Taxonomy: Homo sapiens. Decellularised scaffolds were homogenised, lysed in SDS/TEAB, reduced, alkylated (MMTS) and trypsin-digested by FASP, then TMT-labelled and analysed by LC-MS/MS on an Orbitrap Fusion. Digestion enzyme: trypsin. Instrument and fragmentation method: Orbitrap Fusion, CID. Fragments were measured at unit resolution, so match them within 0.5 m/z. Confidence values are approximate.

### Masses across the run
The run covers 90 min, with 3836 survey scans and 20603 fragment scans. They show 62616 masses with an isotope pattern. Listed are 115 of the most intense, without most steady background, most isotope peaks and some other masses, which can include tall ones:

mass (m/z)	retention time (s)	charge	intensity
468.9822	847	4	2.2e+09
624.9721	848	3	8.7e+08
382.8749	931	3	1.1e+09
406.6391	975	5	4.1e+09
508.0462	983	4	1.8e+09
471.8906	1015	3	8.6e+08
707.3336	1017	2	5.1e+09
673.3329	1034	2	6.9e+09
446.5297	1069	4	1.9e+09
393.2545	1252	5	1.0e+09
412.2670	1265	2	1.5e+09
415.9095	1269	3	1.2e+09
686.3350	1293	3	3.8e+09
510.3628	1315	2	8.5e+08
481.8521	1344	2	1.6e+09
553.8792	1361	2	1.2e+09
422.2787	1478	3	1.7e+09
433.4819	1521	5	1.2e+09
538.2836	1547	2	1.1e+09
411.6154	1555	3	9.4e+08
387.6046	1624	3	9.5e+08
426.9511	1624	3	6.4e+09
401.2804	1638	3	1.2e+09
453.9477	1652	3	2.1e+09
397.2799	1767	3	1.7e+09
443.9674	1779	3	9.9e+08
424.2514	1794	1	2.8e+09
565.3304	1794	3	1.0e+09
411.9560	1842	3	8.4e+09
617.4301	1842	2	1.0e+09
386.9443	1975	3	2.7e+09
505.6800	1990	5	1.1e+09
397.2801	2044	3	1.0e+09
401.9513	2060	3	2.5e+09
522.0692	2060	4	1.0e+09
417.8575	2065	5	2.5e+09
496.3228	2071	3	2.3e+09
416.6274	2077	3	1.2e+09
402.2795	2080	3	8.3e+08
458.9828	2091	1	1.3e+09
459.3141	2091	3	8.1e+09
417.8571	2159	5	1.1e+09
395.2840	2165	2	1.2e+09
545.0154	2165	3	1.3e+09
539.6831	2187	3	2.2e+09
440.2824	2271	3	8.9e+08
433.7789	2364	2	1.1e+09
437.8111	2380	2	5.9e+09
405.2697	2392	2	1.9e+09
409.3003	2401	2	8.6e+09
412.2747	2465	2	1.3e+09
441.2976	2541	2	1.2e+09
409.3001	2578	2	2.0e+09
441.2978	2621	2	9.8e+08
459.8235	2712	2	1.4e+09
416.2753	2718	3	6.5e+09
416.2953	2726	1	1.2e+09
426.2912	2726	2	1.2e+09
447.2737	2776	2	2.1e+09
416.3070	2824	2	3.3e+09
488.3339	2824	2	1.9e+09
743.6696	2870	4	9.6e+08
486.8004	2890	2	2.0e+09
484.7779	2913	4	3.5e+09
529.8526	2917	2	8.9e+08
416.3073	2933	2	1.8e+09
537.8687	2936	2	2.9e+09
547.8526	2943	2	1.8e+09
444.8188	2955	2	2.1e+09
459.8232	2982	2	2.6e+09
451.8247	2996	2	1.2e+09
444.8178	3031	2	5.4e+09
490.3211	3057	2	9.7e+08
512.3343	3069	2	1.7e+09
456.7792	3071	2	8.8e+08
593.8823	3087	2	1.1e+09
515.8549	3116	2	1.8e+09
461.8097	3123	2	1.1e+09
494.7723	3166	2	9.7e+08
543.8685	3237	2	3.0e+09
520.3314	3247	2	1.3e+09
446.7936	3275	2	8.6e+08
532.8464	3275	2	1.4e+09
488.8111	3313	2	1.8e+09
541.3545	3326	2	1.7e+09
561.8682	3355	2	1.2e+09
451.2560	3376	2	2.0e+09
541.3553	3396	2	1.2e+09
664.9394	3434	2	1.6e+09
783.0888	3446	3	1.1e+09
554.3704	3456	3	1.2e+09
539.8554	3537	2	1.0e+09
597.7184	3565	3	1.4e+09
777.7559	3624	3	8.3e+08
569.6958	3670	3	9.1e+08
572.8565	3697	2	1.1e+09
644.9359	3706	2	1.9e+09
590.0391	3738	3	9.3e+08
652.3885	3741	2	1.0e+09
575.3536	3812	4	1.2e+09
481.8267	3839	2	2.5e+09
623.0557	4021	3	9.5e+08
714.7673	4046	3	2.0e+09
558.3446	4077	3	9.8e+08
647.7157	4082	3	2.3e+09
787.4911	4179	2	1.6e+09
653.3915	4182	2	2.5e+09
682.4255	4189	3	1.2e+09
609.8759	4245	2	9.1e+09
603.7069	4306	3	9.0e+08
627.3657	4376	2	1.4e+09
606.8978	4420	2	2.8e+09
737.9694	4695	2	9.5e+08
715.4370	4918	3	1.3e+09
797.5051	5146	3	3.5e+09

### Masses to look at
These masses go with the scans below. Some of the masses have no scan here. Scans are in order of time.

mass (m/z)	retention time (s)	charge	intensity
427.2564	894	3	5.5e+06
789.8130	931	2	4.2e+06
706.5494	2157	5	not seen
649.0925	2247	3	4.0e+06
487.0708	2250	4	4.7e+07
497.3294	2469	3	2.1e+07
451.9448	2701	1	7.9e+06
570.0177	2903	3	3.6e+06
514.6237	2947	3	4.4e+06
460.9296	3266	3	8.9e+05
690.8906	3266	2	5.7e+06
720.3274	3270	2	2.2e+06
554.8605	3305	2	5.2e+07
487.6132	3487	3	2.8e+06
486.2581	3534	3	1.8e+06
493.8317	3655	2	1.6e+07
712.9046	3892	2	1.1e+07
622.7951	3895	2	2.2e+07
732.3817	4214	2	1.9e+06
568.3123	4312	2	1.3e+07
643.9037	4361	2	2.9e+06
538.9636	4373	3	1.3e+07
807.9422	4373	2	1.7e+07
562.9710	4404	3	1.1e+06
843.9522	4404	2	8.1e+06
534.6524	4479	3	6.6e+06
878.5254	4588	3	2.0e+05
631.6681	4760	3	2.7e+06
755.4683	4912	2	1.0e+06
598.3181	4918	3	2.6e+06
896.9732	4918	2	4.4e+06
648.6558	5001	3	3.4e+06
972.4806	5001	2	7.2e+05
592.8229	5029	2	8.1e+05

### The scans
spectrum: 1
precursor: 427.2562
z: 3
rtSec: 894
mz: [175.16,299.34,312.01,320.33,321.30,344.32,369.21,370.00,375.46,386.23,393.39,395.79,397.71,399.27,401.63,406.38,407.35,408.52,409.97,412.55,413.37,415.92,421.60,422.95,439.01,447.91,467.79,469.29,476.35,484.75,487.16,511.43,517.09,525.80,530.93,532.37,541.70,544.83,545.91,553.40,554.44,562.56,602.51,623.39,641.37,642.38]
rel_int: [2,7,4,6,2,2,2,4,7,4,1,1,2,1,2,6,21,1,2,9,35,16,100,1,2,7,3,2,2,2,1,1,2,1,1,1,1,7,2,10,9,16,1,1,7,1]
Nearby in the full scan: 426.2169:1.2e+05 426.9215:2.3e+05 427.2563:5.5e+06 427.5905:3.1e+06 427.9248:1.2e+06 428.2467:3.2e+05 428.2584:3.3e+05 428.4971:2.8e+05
Candidates, best first:
  (+229.16)-RPRPGTGPGR (99%)
Peak identities: y1 (175.16), b3^2 (320.33), p-H2O^3 (421.60), b7^2 (476.35), b9^2 (553.40), y7 (641.37), y7+i (642.38)

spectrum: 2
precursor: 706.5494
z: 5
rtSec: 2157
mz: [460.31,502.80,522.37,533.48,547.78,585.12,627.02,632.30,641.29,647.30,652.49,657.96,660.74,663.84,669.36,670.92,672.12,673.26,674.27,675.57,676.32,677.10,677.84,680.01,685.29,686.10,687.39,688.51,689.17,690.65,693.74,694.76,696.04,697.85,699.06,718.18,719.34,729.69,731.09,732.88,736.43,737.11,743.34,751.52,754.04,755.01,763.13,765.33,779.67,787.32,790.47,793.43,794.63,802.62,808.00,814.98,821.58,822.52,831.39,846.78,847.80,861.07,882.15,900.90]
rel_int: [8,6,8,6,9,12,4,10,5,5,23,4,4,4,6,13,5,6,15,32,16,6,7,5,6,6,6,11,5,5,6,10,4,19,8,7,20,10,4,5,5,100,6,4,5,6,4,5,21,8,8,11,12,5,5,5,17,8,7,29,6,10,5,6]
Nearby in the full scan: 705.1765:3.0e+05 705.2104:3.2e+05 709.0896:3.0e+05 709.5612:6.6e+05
Candidates, best first: none found

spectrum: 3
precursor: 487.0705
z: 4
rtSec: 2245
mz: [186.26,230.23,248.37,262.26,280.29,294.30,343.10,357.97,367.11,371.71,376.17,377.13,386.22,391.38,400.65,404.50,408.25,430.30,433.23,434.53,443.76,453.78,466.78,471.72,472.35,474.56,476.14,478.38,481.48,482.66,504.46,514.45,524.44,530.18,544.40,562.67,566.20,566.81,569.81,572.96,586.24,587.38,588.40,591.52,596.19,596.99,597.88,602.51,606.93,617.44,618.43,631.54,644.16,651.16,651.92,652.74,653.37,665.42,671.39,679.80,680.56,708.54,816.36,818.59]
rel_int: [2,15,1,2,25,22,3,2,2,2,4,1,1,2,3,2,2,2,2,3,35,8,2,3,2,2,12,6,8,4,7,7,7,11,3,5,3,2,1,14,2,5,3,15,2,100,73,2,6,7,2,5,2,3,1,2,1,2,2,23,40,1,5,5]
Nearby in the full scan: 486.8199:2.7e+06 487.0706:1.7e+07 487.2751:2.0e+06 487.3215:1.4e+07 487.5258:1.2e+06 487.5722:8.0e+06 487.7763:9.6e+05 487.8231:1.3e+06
Candidates, best first:
  (+229.16)-K(+229.16)PGK(+229.16)TEIQK(+229.16) (95%)
Peak identities: b1^2 (294.30), y1 (376.17), y1+i (377.13), b6^3 (443.76), b7^3 (481.48), y2 (504.46), b1 (587.38), b5-H2O^2 (591.52), y3 (617.44), y3+i (618.43), y7^2 (631.54), y8^2 (679.80)

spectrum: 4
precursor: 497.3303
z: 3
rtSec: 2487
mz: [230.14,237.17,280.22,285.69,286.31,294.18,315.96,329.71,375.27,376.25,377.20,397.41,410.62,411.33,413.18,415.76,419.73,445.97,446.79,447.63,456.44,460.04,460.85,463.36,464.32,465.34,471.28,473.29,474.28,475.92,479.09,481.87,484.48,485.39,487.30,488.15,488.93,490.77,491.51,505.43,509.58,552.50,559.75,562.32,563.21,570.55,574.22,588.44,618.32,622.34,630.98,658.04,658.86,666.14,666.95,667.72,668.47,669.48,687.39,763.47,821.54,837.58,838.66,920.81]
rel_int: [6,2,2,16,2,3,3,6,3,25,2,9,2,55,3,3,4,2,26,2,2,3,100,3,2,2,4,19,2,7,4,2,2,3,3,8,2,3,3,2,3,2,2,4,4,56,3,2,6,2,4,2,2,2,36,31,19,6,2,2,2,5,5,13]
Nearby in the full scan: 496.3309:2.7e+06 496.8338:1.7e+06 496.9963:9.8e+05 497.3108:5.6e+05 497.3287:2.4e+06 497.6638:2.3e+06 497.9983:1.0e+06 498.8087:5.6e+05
Candidates, best first:
  (+229.16)-K(+229.16)AYVPPK(+229.16) (99%)
Peak identities: y3^2 (285.69), y1 (376.25), y1+i (377.20), b3^2 (411.33), b4^2 (460.85), y2 (473.29), y2+i (474.28), b5^2 (509.58), y3 (570.55), b4 (920.81)

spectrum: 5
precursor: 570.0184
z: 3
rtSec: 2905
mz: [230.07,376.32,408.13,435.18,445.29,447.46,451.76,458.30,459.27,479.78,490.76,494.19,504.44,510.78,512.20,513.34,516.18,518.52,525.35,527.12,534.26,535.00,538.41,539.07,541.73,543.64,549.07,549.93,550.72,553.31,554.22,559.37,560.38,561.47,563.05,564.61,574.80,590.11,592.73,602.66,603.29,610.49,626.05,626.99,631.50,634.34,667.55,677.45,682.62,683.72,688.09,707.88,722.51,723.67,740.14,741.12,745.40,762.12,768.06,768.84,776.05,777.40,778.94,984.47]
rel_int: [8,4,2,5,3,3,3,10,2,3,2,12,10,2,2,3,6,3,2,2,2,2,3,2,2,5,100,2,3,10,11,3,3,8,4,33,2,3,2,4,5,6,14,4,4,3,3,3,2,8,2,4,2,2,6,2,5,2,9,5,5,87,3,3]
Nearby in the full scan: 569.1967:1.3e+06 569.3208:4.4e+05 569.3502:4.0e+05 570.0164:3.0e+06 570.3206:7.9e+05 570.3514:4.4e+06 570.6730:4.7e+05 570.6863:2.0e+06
Candidates, best first:
  (+229.16)-LDK(+229.16)GNFAGAK(+229.16) (95%)
Peak identities: b2^2 (230.07), y1 (376.32), b2 (458.30), b2+i (459.27), b5^2 (494.19), y3 (504.44), y8^2 (626.05), b8^2 (631.50), y5 (722.51)

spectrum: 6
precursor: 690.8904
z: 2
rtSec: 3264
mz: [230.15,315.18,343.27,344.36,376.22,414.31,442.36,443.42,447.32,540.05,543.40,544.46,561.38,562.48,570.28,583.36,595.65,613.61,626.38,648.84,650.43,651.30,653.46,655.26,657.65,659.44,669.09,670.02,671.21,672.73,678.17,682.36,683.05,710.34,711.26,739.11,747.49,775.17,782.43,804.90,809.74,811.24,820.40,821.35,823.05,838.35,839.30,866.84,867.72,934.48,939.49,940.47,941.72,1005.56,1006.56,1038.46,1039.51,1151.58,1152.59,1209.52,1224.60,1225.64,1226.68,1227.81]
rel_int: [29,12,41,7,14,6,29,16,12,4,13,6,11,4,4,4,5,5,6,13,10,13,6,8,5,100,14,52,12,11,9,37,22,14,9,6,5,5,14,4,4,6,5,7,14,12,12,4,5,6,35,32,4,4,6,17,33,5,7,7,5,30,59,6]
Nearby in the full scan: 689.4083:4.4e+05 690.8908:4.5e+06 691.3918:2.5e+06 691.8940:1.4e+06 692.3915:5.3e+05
Candidates, best first:
  (+229.16)-LVTQC(+45.99)NAK(+229.16) (99%)
Peak identities: a1 (315.18), b1 (343.27), y1 (376.22), a2 (414.31), b2 (442.36), y2 (447.32), b3 (543.40), b3+i (544.46), y3 (561.38), y3+i (562.48), b4-H2O (653.46), p-H2O^2 (682.36), y4 (710.34), b5 (820.40), y5-NH3 (821.35), y5 (838.35), b6 (934.48), y6 (939.49), b7 (1005.56), y7 (1038.46)

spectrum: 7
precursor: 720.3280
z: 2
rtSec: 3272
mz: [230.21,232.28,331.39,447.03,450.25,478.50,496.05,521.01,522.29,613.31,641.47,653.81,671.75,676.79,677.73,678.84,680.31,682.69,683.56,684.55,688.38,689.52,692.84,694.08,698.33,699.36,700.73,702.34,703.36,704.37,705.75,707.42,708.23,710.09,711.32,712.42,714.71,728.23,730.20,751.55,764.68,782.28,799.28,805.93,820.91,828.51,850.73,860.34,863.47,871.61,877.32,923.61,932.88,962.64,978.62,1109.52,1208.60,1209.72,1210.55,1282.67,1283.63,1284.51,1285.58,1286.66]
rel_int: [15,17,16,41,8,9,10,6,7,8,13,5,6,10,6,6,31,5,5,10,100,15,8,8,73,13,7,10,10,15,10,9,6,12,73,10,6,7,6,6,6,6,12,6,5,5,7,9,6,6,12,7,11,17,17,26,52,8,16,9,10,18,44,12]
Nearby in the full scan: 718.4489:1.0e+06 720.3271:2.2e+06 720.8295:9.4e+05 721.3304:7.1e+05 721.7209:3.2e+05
Candidates, best first:
  (+229.16)-TFYSC(+45.99)TTEGR (99%)
Peak identities: y2 (232.28), b1 (331.39), a2 (450.25), b2 (478.50), a3 (613.31), b3 (641.47), p-H2O^2 (711.32), y7-NH3 (782.28), y7 (799.28), b5 (877.32), y8 (962.64), b6 (978.62), y9 (1109.52), b8 (1208.60), b8+i (1209.72)

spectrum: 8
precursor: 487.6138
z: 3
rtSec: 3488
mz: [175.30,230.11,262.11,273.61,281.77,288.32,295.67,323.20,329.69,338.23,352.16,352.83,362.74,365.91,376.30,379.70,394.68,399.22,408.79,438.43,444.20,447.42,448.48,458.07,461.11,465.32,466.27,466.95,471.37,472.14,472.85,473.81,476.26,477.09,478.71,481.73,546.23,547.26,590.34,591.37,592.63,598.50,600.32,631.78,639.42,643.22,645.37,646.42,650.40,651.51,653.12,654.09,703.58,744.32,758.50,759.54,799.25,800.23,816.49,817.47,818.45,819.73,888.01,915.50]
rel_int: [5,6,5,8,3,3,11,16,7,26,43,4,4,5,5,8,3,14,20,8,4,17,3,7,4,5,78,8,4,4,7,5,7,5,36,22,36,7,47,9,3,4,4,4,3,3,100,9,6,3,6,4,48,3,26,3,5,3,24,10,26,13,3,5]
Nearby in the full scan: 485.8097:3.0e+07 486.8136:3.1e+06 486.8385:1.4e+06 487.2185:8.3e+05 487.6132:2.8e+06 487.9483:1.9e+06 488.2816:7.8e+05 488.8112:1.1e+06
Candidates, best first:
  (+229.16)-VM(+15.99)NLIVFHSR (99%)
Peak identities: y2 (262.11), y4^2 (273.61), b3^2 (295.67), y5^2 (323.20), y6^2 (379.70), y3 (399.22), b5^2 (408.79), b2 (476.26), p-H2O^3 (481.73), y4 (546.23), y4+i (547.26), b3 (590.34), b3+i (591.37), b8^2 (600.32), y5 (645.37), y5+i (646.42), b4 (703.58), y6 (758.50), y6+i (759.54), b5 (816.49), b5+i (817.47), b6 (915.50)

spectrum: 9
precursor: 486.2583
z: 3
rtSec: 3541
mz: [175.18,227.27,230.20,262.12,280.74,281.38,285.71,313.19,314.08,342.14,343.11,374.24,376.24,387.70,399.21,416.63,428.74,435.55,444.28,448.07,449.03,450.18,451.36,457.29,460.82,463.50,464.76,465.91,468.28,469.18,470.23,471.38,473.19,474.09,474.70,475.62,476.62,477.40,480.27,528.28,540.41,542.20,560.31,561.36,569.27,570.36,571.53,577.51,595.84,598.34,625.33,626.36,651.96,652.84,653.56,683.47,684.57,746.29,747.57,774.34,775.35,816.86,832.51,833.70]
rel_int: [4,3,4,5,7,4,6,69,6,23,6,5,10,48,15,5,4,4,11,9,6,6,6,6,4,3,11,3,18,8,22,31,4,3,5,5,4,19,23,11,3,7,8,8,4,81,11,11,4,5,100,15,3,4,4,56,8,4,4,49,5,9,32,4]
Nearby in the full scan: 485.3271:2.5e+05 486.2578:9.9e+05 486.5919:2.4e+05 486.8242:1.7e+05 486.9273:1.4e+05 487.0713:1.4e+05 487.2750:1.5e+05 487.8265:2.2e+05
Candidates, best first:
  (+229.16)-LQVLC(+45.99)PEHSR (99%)
Peak identities: y1 (175.18), y2 (262.12), y5^2 (313.19), y6^2 (387.70), y3 (399.21), y7^2 (444.28), b2 (471.38), p-H2O^3 (480.27), y4 (528.28), b3 (570.36), b3+i (571.53), b8^2 (598.34), y5 (625.33), y5+i (626.36), b4 (683.47), b4+i (684.57), y6 (774.34), y6+i (775.35), b5 (832.51), b5+i (833.70)

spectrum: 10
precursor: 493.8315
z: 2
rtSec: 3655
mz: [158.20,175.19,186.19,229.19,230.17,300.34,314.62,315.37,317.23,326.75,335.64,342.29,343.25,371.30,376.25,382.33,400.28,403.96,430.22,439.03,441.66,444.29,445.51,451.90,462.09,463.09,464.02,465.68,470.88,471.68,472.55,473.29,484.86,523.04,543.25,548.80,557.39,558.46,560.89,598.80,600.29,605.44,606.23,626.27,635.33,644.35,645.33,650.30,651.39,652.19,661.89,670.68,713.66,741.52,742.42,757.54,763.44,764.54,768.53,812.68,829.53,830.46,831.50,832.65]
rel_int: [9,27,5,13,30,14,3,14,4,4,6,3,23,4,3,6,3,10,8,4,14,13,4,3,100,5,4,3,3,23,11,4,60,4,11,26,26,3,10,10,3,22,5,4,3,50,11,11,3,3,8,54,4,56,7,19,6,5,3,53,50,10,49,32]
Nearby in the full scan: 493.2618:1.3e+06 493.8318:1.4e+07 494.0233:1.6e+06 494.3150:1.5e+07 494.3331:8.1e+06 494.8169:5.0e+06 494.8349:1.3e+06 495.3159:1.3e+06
Candidates, best first:
  (+229.16)-LTILAAR (99%)
Peak identities: y1 (175.19), y2-NH3 (229.19), a1 (315.37), y3 (317.23), b1 (343.25), y4 (430.22), b2 (444.29), p-H2O^2 (484.86), y5 (543.25), b3 (557.39), b3+i (558.46), y6 (644.35), y6+i (645.33), b4 (670.68), b5 (741.52), b5+i (742.42), b6 (812.68)

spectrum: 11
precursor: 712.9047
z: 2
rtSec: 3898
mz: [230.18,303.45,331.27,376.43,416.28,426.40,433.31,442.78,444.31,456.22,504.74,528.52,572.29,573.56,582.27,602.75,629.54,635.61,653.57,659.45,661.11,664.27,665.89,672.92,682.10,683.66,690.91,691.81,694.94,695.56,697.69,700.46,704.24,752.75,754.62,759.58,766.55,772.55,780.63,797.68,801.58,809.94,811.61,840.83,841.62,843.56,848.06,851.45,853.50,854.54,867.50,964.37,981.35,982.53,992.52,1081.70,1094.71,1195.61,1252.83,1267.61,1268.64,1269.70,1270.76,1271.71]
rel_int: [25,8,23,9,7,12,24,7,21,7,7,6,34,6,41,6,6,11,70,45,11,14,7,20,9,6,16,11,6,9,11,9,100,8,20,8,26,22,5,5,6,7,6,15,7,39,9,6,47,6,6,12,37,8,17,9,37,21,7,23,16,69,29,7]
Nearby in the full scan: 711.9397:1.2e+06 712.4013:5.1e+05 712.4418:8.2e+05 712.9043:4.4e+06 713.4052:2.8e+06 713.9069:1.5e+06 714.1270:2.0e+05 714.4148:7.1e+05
Candidates, best first:
  (+229.16)-TLQSLAC(+45.99)GK(+229.16) (99%)
Peak identities: b1 (331.27), y1 (376.43), b2-H2O (426.40), y2 (433.31), b2 (444.31), b3 (572.29), y3 (582.27), y4 (653.57), b4 (659.45), p-H2O^2 (704.24), y5 (766.55), b5 (772.55), b6 (843.56), y6 (853.50), y6+i (854.54), b7 (992.52), y8 (1094.71)

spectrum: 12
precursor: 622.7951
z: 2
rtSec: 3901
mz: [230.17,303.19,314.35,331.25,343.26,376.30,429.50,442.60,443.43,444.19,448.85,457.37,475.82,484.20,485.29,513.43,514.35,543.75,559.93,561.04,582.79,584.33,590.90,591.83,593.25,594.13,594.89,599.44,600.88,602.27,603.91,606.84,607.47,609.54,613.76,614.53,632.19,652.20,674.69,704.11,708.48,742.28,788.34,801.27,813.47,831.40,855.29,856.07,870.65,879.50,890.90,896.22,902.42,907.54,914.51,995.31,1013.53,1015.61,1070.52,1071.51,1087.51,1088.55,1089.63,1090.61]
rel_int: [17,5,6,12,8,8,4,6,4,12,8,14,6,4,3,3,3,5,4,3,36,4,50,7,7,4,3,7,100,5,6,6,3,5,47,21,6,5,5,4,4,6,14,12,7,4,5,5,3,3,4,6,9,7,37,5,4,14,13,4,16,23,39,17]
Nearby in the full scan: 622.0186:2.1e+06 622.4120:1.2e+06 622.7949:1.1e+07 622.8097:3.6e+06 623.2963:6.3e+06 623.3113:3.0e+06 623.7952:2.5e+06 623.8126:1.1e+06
Candidates, best first:
  (+229.16)-TLC(+45.99)C(+45.99)ATVGR (99%)
Peak identities: a1 (303.19), y3 or b1 (331.25), b2 (444.19), y8-H2O^2 (448.85), b3 (593.25), p-H2O^2 (613.76), y6 (652.20), b4 (742.28), y7 (801.27), b5 (813.47), y8 (914.51), b7 (1013.53), b8 (1070.52), b8+i (1071.51)

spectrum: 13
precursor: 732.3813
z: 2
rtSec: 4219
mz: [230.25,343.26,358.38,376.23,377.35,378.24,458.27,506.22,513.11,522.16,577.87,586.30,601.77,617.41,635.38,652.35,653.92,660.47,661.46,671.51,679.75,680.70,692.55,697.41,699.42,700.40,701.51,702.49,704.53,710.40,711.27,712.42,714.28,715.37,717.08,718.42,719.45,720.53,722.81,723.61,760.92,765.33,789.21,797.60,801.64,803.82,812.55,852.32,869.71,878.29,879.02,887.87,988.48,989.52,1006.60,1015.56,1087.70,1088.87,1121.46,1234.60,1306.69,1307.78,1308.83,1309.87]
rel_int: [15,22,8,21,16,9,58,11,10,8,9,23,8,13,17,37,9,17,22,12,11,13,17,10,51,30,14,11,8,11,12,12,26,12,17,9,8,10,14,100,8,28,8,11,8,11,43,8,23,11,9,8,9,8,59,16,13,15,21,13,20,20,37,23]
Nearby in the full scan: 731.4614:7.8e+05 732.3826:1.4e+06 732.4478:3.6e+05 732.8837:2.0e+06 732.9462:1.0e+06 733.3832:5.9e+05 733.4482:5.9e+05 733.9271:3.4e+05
Candidates, best first:
  (+229.16)-LDQLLGPSC(+45.99)SR (99%)
Peak identities: b1 (343.26), b2 (458.27), b3 (586.30), y6 (652.35), a4 (671.51), b4 (699.42), b4+i (700.40), p-H2O^2 (723.61), y7 (765.33), b5 (812.55), y8 (878.29), y9-H2O (988.48), y9 (1006.60), y10 (1121.46)

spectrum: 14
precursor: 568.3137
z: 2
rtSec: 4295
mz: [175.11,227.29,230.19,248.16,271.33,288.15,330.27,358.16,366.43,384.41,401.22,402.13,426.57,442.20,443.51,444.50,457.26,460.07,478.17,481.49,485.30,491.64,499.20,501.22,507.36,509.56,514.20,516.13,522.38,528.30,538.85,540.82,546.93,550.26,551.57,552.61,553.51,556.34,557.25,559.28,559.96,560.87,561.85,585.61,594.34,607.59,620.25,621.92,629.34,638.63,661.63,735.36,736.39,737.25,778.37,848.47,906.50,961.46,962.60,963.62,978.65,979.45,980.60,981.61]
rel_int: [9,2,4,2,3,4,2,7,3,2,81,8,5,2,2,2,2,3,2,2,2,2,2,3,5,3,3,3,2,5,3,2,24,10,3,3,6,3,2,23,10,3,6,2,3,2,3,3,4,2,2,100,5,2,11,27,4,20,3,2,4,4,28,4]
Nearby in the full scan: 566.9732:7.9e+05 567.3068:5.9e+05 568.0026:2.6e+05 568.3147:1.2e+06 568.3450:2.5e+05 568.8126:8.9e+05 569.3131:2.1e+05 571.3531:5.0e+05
Candidates, best first:
  (+229.16)-QC(+45.99)LDLLR (98%)
Peak identities: y1 (175.11), y2 (288.15), a1 (330.27), b1 (358.16), y3 (401.22), y3+i (402.13), y4-NH3 (499.20), p-H2O^2 (559.28), b3 (620.25), y5 (629.34), b4 (735.36), b4+i (736.39), y6 (778.37), b5 (848.47), b6 (961.46), b6+i (962.60)

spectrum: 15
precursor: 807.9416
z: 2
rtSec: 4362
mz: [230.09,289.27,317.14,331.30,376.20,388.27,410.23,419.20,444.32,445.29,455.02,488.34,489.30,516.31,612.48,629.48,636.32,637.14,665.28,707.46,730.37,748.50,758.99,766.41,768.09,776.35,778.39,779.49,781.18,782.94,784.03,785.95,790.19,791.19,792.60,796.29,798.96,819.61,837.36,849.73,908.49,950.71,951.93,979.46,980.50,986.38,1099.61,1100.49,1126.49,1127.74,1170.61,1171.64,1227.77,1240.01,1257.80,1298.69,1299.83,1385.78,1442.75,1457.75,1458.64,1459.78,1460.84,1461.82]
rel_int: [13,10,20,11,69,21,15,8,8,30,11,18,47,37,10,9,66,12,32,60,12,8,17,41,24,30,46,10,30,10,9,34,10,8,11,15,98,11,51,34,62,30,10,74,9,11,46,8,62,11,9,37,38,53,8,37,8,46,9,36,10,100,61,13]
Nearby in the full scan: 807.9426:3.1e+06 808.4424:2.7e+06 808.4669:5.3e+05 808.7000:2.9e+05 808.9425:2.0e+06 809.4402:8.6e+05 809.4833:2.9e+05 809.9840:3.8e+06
Candidates, best first:
  (+229.16)-SAGAC(+45.99)TAAAFLK(+229.16) (99%)
Peak identities: a1 (289.27), b1 (317.14), y1 (376.20), b2 (388.27), b3 (445.29), a4 (488.34), y2 (489.30), b4 (516.31), y3 (636.32), y3+i (637.14), b5 (665.28), y4 (707.46), b6-H2O (748.50), b6 (766.41), y5 (778.39), y5+i (779.49), p-H2O^2 (798.96), b7 (837.36), y6 (849.73), b8 (908.49), y7 (950.71), b9 (979.46), b9+i (980.50), y8 (1099.61), y8+i (1100.49), b10 (1126.49), y9 (1170.61), y10 (1227.77), y11 (1298.69), y11+i (1299.83)

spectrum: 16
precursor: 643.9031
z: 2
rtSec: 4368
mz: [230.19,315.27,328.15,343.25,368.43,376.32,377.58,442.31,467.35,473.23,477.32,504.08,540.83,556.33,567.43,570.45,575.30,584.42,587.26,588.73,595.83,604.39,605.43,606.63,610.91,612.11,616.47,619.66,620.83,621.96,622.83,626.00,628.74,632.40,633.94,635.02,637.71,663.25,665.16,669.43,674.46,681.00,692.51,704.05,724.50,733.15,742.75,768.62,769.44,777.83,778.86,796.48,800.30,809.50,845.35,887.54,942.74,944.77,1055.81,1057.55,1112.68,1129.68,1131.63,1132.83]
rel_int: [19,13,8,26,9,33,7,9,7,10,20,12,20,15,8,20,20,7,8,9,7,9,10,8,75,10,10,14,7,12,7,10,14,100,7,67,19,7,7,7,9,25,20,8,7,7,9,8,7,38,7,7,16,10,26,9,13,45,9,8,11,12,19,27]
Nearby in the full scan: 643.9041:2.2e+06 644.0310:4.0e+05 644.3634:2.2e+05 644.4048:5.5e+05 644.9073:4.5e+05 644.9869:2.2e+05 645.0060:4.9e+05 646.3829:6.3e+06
Candidates, best first:
  (+229.16)-IVNVSSILGR (99%)
Peak identities: a1 (315.27), y3-NH3 (328.15), b1 (343.25), b2 (442.31), b3 (556.33), y6 (632.40), p-H2O^2 (635.02), b5-H2O (724.50), y8 (845.35), b7 (942.74), y9 (944.77), b8 (1055.81), b9 (1112.68)

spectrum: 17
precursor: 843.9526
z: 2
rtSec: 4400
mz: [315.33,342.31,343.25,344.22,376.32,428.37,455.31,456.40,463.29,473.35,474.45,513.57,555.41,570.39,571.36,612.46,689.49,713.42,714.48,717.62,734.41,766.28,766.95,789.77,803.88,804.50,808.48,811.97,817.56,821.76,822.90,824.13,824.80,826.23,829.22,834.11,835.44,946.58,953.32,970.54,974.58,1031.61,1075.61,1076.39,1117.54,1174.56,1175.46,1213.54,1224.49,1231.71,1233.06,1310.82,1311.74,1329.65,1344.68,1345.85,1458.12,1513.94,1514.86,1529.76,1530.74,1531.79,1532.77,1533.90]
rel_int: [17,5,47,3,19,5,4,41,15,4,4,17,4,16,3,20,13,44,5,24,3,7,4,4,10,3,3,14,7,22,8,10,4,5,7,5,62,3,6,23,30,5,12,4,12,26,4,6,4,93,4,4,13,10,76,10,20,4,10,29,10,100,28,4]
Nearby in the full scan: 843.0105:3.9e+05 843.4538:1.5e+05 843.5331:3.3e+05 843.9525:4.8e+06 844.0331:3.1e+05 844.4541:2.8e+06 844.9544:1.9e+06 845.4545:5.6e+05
Candidates, best first:
  (+229.16)-LLGGFQETC(+45.99)SK(+229.16) (99%)
Peak identities: a1 (315.33), b1 (343.25), y1 (376.32), a2 (428.37), b2 (456.40), y2 (463.29), b3 (513.57), b4 (570.39), b4+i (571.36), y3 (612.46), a5 (689.49), y4 (713.42), y4+i (714.48), b5 (717.62), a6 (817.56), a7 (946.58), y6 (970.54), b7 (974.58), b8 (1075.61), y7 (1117.54), y8 (1174.56), y8+i (1175.46), y9-H2O (1213.54), b9 (1224.49), y9 (1231.71), b10 (1311.74), y10 (1344.68), y10+i (1345.85)

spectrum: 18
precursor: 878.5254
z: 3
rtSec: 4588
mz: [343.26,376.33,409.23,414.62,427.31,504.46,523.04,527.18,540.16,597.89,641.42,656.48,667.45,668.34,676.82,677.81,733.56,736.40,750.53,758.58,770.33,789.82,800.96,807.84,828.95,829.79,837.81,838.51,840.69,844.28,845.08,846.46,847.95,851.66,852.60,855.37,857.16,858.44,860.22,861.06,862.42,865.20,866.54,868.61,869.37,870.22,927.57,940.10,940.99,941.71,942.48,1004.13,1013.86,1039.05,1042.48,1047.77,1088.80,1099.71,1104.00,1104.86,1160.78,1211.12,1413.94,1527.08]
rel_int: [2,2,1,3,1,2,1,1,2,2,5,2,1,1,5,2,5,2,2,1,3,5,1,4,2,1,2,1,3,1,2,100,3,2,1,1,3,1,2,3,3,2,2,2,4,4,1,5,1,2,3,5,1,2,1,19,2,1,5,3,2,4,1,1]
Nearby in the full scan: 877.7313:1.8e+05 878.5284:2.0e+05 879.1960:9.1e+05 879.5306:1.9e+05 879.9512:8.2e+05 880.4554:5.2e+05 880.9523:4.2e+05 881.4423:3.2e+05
Candidates, best first:
  LVTLISQQATLLASNEAFK(+229.16)K(+229.16) (99%)
Peak identities: y1 (376.33), y6^2 (597.89), y2 (733.56), y11^2 (840.69), y13^2 (940.10), y14^2 (1004.13), y15^2 (1047.77), y16^2 (1104.00), y18^2 (1211.12)

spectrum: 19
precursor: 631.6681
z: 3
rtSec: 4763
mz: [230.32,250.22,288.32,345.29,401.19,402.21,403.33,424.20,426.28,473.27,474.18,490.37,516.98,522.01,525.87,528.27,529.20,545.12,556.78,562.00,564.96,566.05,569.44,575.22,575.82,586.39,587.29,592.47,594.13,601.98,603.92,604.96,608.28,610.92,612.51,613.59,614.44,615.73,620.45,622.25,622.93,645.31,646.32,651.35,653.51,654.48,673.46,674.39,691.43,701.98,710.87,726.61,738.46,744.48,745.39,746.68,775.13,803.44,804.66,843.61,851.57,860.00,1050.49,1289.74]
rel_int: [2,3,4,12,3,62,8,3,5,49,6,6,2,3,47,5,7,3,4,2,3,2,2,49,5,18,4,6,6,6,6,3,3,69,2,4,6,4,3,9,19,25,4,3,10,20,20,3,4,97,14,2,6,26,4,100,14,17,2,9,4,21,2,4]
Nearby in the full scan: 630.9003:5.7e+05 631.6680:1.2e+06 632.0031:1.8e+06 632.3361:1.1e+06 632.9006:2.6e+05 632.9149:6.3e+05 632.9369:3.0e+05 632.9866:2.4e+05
Candidates, best first:
  (+229.16)-QC(+45.99)SSGLQAVASIAGGIR (99%)
Peak identities: y2 (288.32), y3 (345.29), y4 (402.21), y4+i (403.33), y5 (473.27), y5+i (474.18), y11^2 (522.01), b8^2 (525.87), b9^2 (575.22), y6 (586.39), y6+i (587.29), b10^2 (610.92), b11-H2O^2 (645.31), b11^2 (654.48), y7 (673.46), y7+i (674.39), b12-H2O^2 (701.98), b12^2 (710.87), b5 (738.46), y8 (744.48), y8+i (745.39), b13^2 (746.68), b14^2 (775.13), b15^2 (803.44), y9 (843.61), b16^2 (860.00), b8 (1050.49), b11-H2O (1289.74)

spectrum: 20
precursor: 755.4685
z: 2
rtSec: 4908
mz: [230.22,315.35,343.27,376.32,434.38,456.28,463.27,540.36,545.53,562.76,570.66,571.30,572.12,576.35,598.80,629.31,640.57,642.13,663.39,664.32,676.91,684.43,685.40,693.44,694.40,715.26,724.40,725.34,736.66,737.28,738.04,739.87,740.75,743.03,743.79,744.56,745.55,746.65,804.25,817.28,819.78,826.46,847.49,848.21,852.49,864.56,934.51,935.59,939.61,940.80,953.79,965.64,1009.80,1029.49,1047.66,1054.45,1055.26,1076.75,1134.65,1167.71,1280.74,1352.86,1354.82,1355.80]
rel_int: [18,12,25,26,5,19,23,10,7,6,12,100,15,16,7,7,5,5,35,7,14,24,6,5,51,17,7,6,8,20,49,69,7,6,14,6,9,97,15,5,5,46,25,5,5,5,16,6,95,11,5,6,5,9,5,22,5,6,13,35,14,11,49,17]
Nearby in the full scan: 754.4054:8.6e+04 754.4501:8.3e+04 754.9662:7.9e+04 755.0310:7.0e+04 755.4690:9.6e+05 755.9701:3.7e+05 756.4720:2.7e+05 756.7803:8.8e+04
Candidates, best first:
  (+229.16)-ILDLYSLSK(+229.16) (99%)
Peak identities: a1 (315.35), b1 (343.27), y1 (376.32), b2 (456.28), y2 (463.27), b3 (571.30), b3+i (572.12), y3 (576.35), y4 (663.39), y4+i (664.32), b4 (684.43), b4+i (685.40), p-H2O^2 (746.65), y5 (826.46), b5 (847.49), b6 (934.51), b6+i (935.59), y6 (939.61), y6+i (940.80), b7 (1047.66), y7 (1054.45), y7+i (1055.26), b8 (1134.65), y8 (1167.71)

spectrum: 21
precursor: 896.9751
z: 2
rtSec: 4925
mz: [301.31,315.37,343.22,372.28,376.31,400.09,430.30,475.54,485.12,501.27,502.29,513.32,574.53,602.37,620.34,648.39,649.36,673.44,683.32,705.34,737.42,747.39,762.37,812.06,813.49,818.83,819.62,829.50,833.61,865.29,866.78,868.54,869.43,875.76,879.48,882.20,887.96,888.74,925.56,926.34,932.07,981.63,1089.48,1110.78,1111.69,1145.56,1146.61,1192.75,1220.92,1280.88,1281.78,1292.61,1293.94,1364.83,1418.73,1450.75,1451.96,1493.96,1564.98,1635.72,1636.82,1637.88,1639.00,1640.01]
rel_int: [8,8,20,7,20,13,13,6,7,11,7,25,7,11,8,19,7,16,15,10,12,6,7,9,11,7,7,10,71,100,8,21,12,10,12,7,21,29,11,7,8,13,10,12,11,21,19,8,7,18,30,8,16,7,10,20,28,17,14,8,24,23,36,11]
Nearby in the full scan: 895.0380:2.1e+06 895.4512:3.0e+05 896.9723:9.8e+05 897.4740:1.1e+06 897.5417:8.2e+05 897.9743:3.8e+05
Candidates, best first:
  (+229.16)-ISAFGYLEC(+45.99)SAK(+229.16) (99%)
Peak identities: a1 (315.37), b1 (343.22), y1 (376.31), b2 (430.30), b3 (501.27), a4 (620.34), b4 (648.39), b4+i (649.36), y10-H2O^2 (673.44), y4 (683.32), b5 (705.34), b6 (868.54), b6+i (869.43), p-H2O^2 (887.96), y6 (925.56), b7 (981.63), y8 (1145.56), y9 (1292.61), y11 (1450.75)

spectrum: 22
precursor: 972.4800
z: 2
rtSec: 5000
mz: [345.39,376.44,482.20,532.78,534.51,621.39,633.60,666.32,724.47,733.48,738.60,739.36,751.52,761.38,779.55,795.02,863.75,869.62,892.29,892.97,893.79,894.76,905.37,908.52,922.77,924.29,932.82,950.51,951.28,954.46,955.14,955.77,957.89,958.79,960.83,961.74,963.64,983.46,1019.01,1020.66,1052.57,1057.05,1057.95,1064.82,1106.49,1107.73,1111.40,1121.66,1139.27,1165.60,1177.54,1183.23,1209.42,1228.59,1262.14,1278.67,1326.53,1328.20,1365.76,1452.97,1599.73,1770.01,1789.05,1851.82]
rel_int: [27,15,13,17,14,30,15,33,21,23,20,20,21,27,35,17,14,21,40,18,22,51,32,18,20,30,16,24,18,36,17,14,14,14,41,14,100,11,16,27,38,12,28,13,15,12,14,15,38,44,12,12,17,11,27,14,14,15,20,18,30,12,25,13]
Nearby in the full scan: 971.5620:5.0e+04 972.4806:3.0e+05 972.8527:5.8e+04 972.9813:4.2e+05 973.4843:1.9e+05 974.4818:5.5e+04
Candidates, best first:
  (+229.16)-DFSSIIQTC(+45.99)SGNIQR (99%)
Peak identities: b1 (345.39), b4 (666.32), a5 (751.52), b5-H2O (761.38), b5 (779.55), b6 (892.29), y8 (924.29), p-H2O^2 (963.64), b7 (1020.66), y9 (1052.57), b8 (1121.66), y10 (1165.60), y11 (1278.67), y12 (1365.76), y13 (1452.97), y14 (1599.73), b14 (1770.01)

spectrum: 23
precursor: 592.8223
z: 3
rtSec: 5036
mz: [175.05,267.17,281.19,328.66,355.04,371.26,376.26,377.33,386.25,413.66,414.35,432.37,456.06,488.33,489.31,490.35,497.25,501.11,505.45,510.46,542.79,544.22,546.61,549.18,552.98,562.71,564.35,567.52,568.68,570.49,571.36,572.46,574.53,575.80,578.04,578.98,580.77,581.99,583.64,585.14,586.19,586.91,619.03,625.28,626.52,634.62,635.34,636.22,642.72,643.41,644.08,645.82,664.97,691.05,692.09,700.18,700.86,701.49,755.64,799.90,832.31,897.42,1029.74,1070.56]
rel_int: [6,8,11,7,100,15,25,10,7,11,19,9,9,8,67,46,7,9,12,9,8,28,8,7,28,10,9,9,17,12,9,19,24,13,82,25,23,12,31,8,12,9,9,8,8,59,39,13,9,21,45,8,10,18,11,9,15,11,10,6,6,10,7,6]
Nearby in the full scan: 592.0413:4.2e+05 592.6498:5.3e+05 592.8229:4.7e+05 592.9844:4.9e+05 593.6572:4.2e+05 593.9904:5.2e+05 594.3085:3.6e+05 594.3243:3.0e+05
Candidates, best first: none found

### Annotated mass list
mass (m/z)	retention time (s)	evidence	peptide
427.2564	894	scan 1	(+229.16)-RPRPGTGPGR
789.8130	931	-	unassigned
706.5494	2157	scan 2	unassigned
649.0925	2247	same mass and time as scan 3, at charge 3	(+229.16)-K(+229.16)PGK(+229.16)TEIQK(+229.16)
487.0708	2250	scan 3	(+229.16)-K(+229.16)PGK(+229.16)TEIQK(+229.16)
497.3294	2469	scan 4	(+229.16)-K(+229.16)AYVPPK(+229.16)
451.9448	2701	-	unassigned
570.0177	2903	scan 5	(+229.16)-LDK(+229.16)GNFAGAK(+229.16)
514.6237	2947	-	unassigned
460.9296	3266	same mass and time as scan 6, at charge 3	(+229.16)-LVTQC(+45.99)NAK(+229.16)
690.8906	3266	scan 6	(+229.16)-LVTQC(+45.99)NAK(+229.16)
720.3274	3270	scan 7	(+229.16)-TFYSC(+45.99)TTEGR
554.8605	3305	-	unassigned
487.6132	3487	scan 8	(+229.16)-VM(+15.99)NLIVFHSR
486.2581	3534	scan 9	(+229.16)-LQVLC(+45.99)PEHSR
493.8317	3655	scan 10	(+229.16)-LTILAAR
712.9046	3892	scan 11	(+229.16)-TLQSLAC(+45.99)GK(+229.16)
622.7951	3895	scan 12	(+229.16)-TLC(+45.99)C(+45.99)ATVGR
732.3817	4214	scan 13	(+229.16)-LDQLLGPSC(+45.99)SR
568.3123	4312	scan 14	(+229.16)-QC(+45.99)LDLLR
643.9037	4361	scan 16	(+229.16)-IVNVSSILGR
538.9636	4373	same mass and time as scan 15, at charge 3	(+229.16)-SAGAC(+45.99)TAAAFLK(+229.16)
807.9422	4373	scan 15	(+229.16)-SAGAC(+45.99)TAAAFLK(+229.16)
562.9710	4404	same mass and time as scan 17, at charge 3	(+229.16)-LLGGFQETC(+45.99)SK(+229.16)
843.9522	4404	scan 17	(+229.16)-LLGGFQETC(+45.99)SK(+229.16)
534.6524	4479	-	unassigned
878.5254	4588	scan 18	LVTLISQQATLLASNEAFK(+229.16)K(+229.16)
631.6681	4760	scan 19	(+229.16)-QC(+45.99)SSGLQAVASIAGGIR
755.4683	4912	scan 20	(+229.16)-ILDLYSLSK(+229.16)
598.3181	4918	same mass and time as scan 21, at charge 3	(+229.16)-ISAFGYLEC(+45.99)SAK(+229.16)
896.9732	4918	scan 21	(+229.16)-ISAFGYLEC(+45.99)SAK(+229.16)
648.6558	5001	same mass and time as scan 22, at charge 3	(+229.16)-DFSSIIQTC(+45.99)SGNIQR
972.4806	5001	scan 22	(+229.16)-DFSSIIQTC(+45.99)SGNIQR
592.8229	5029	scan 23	unassigned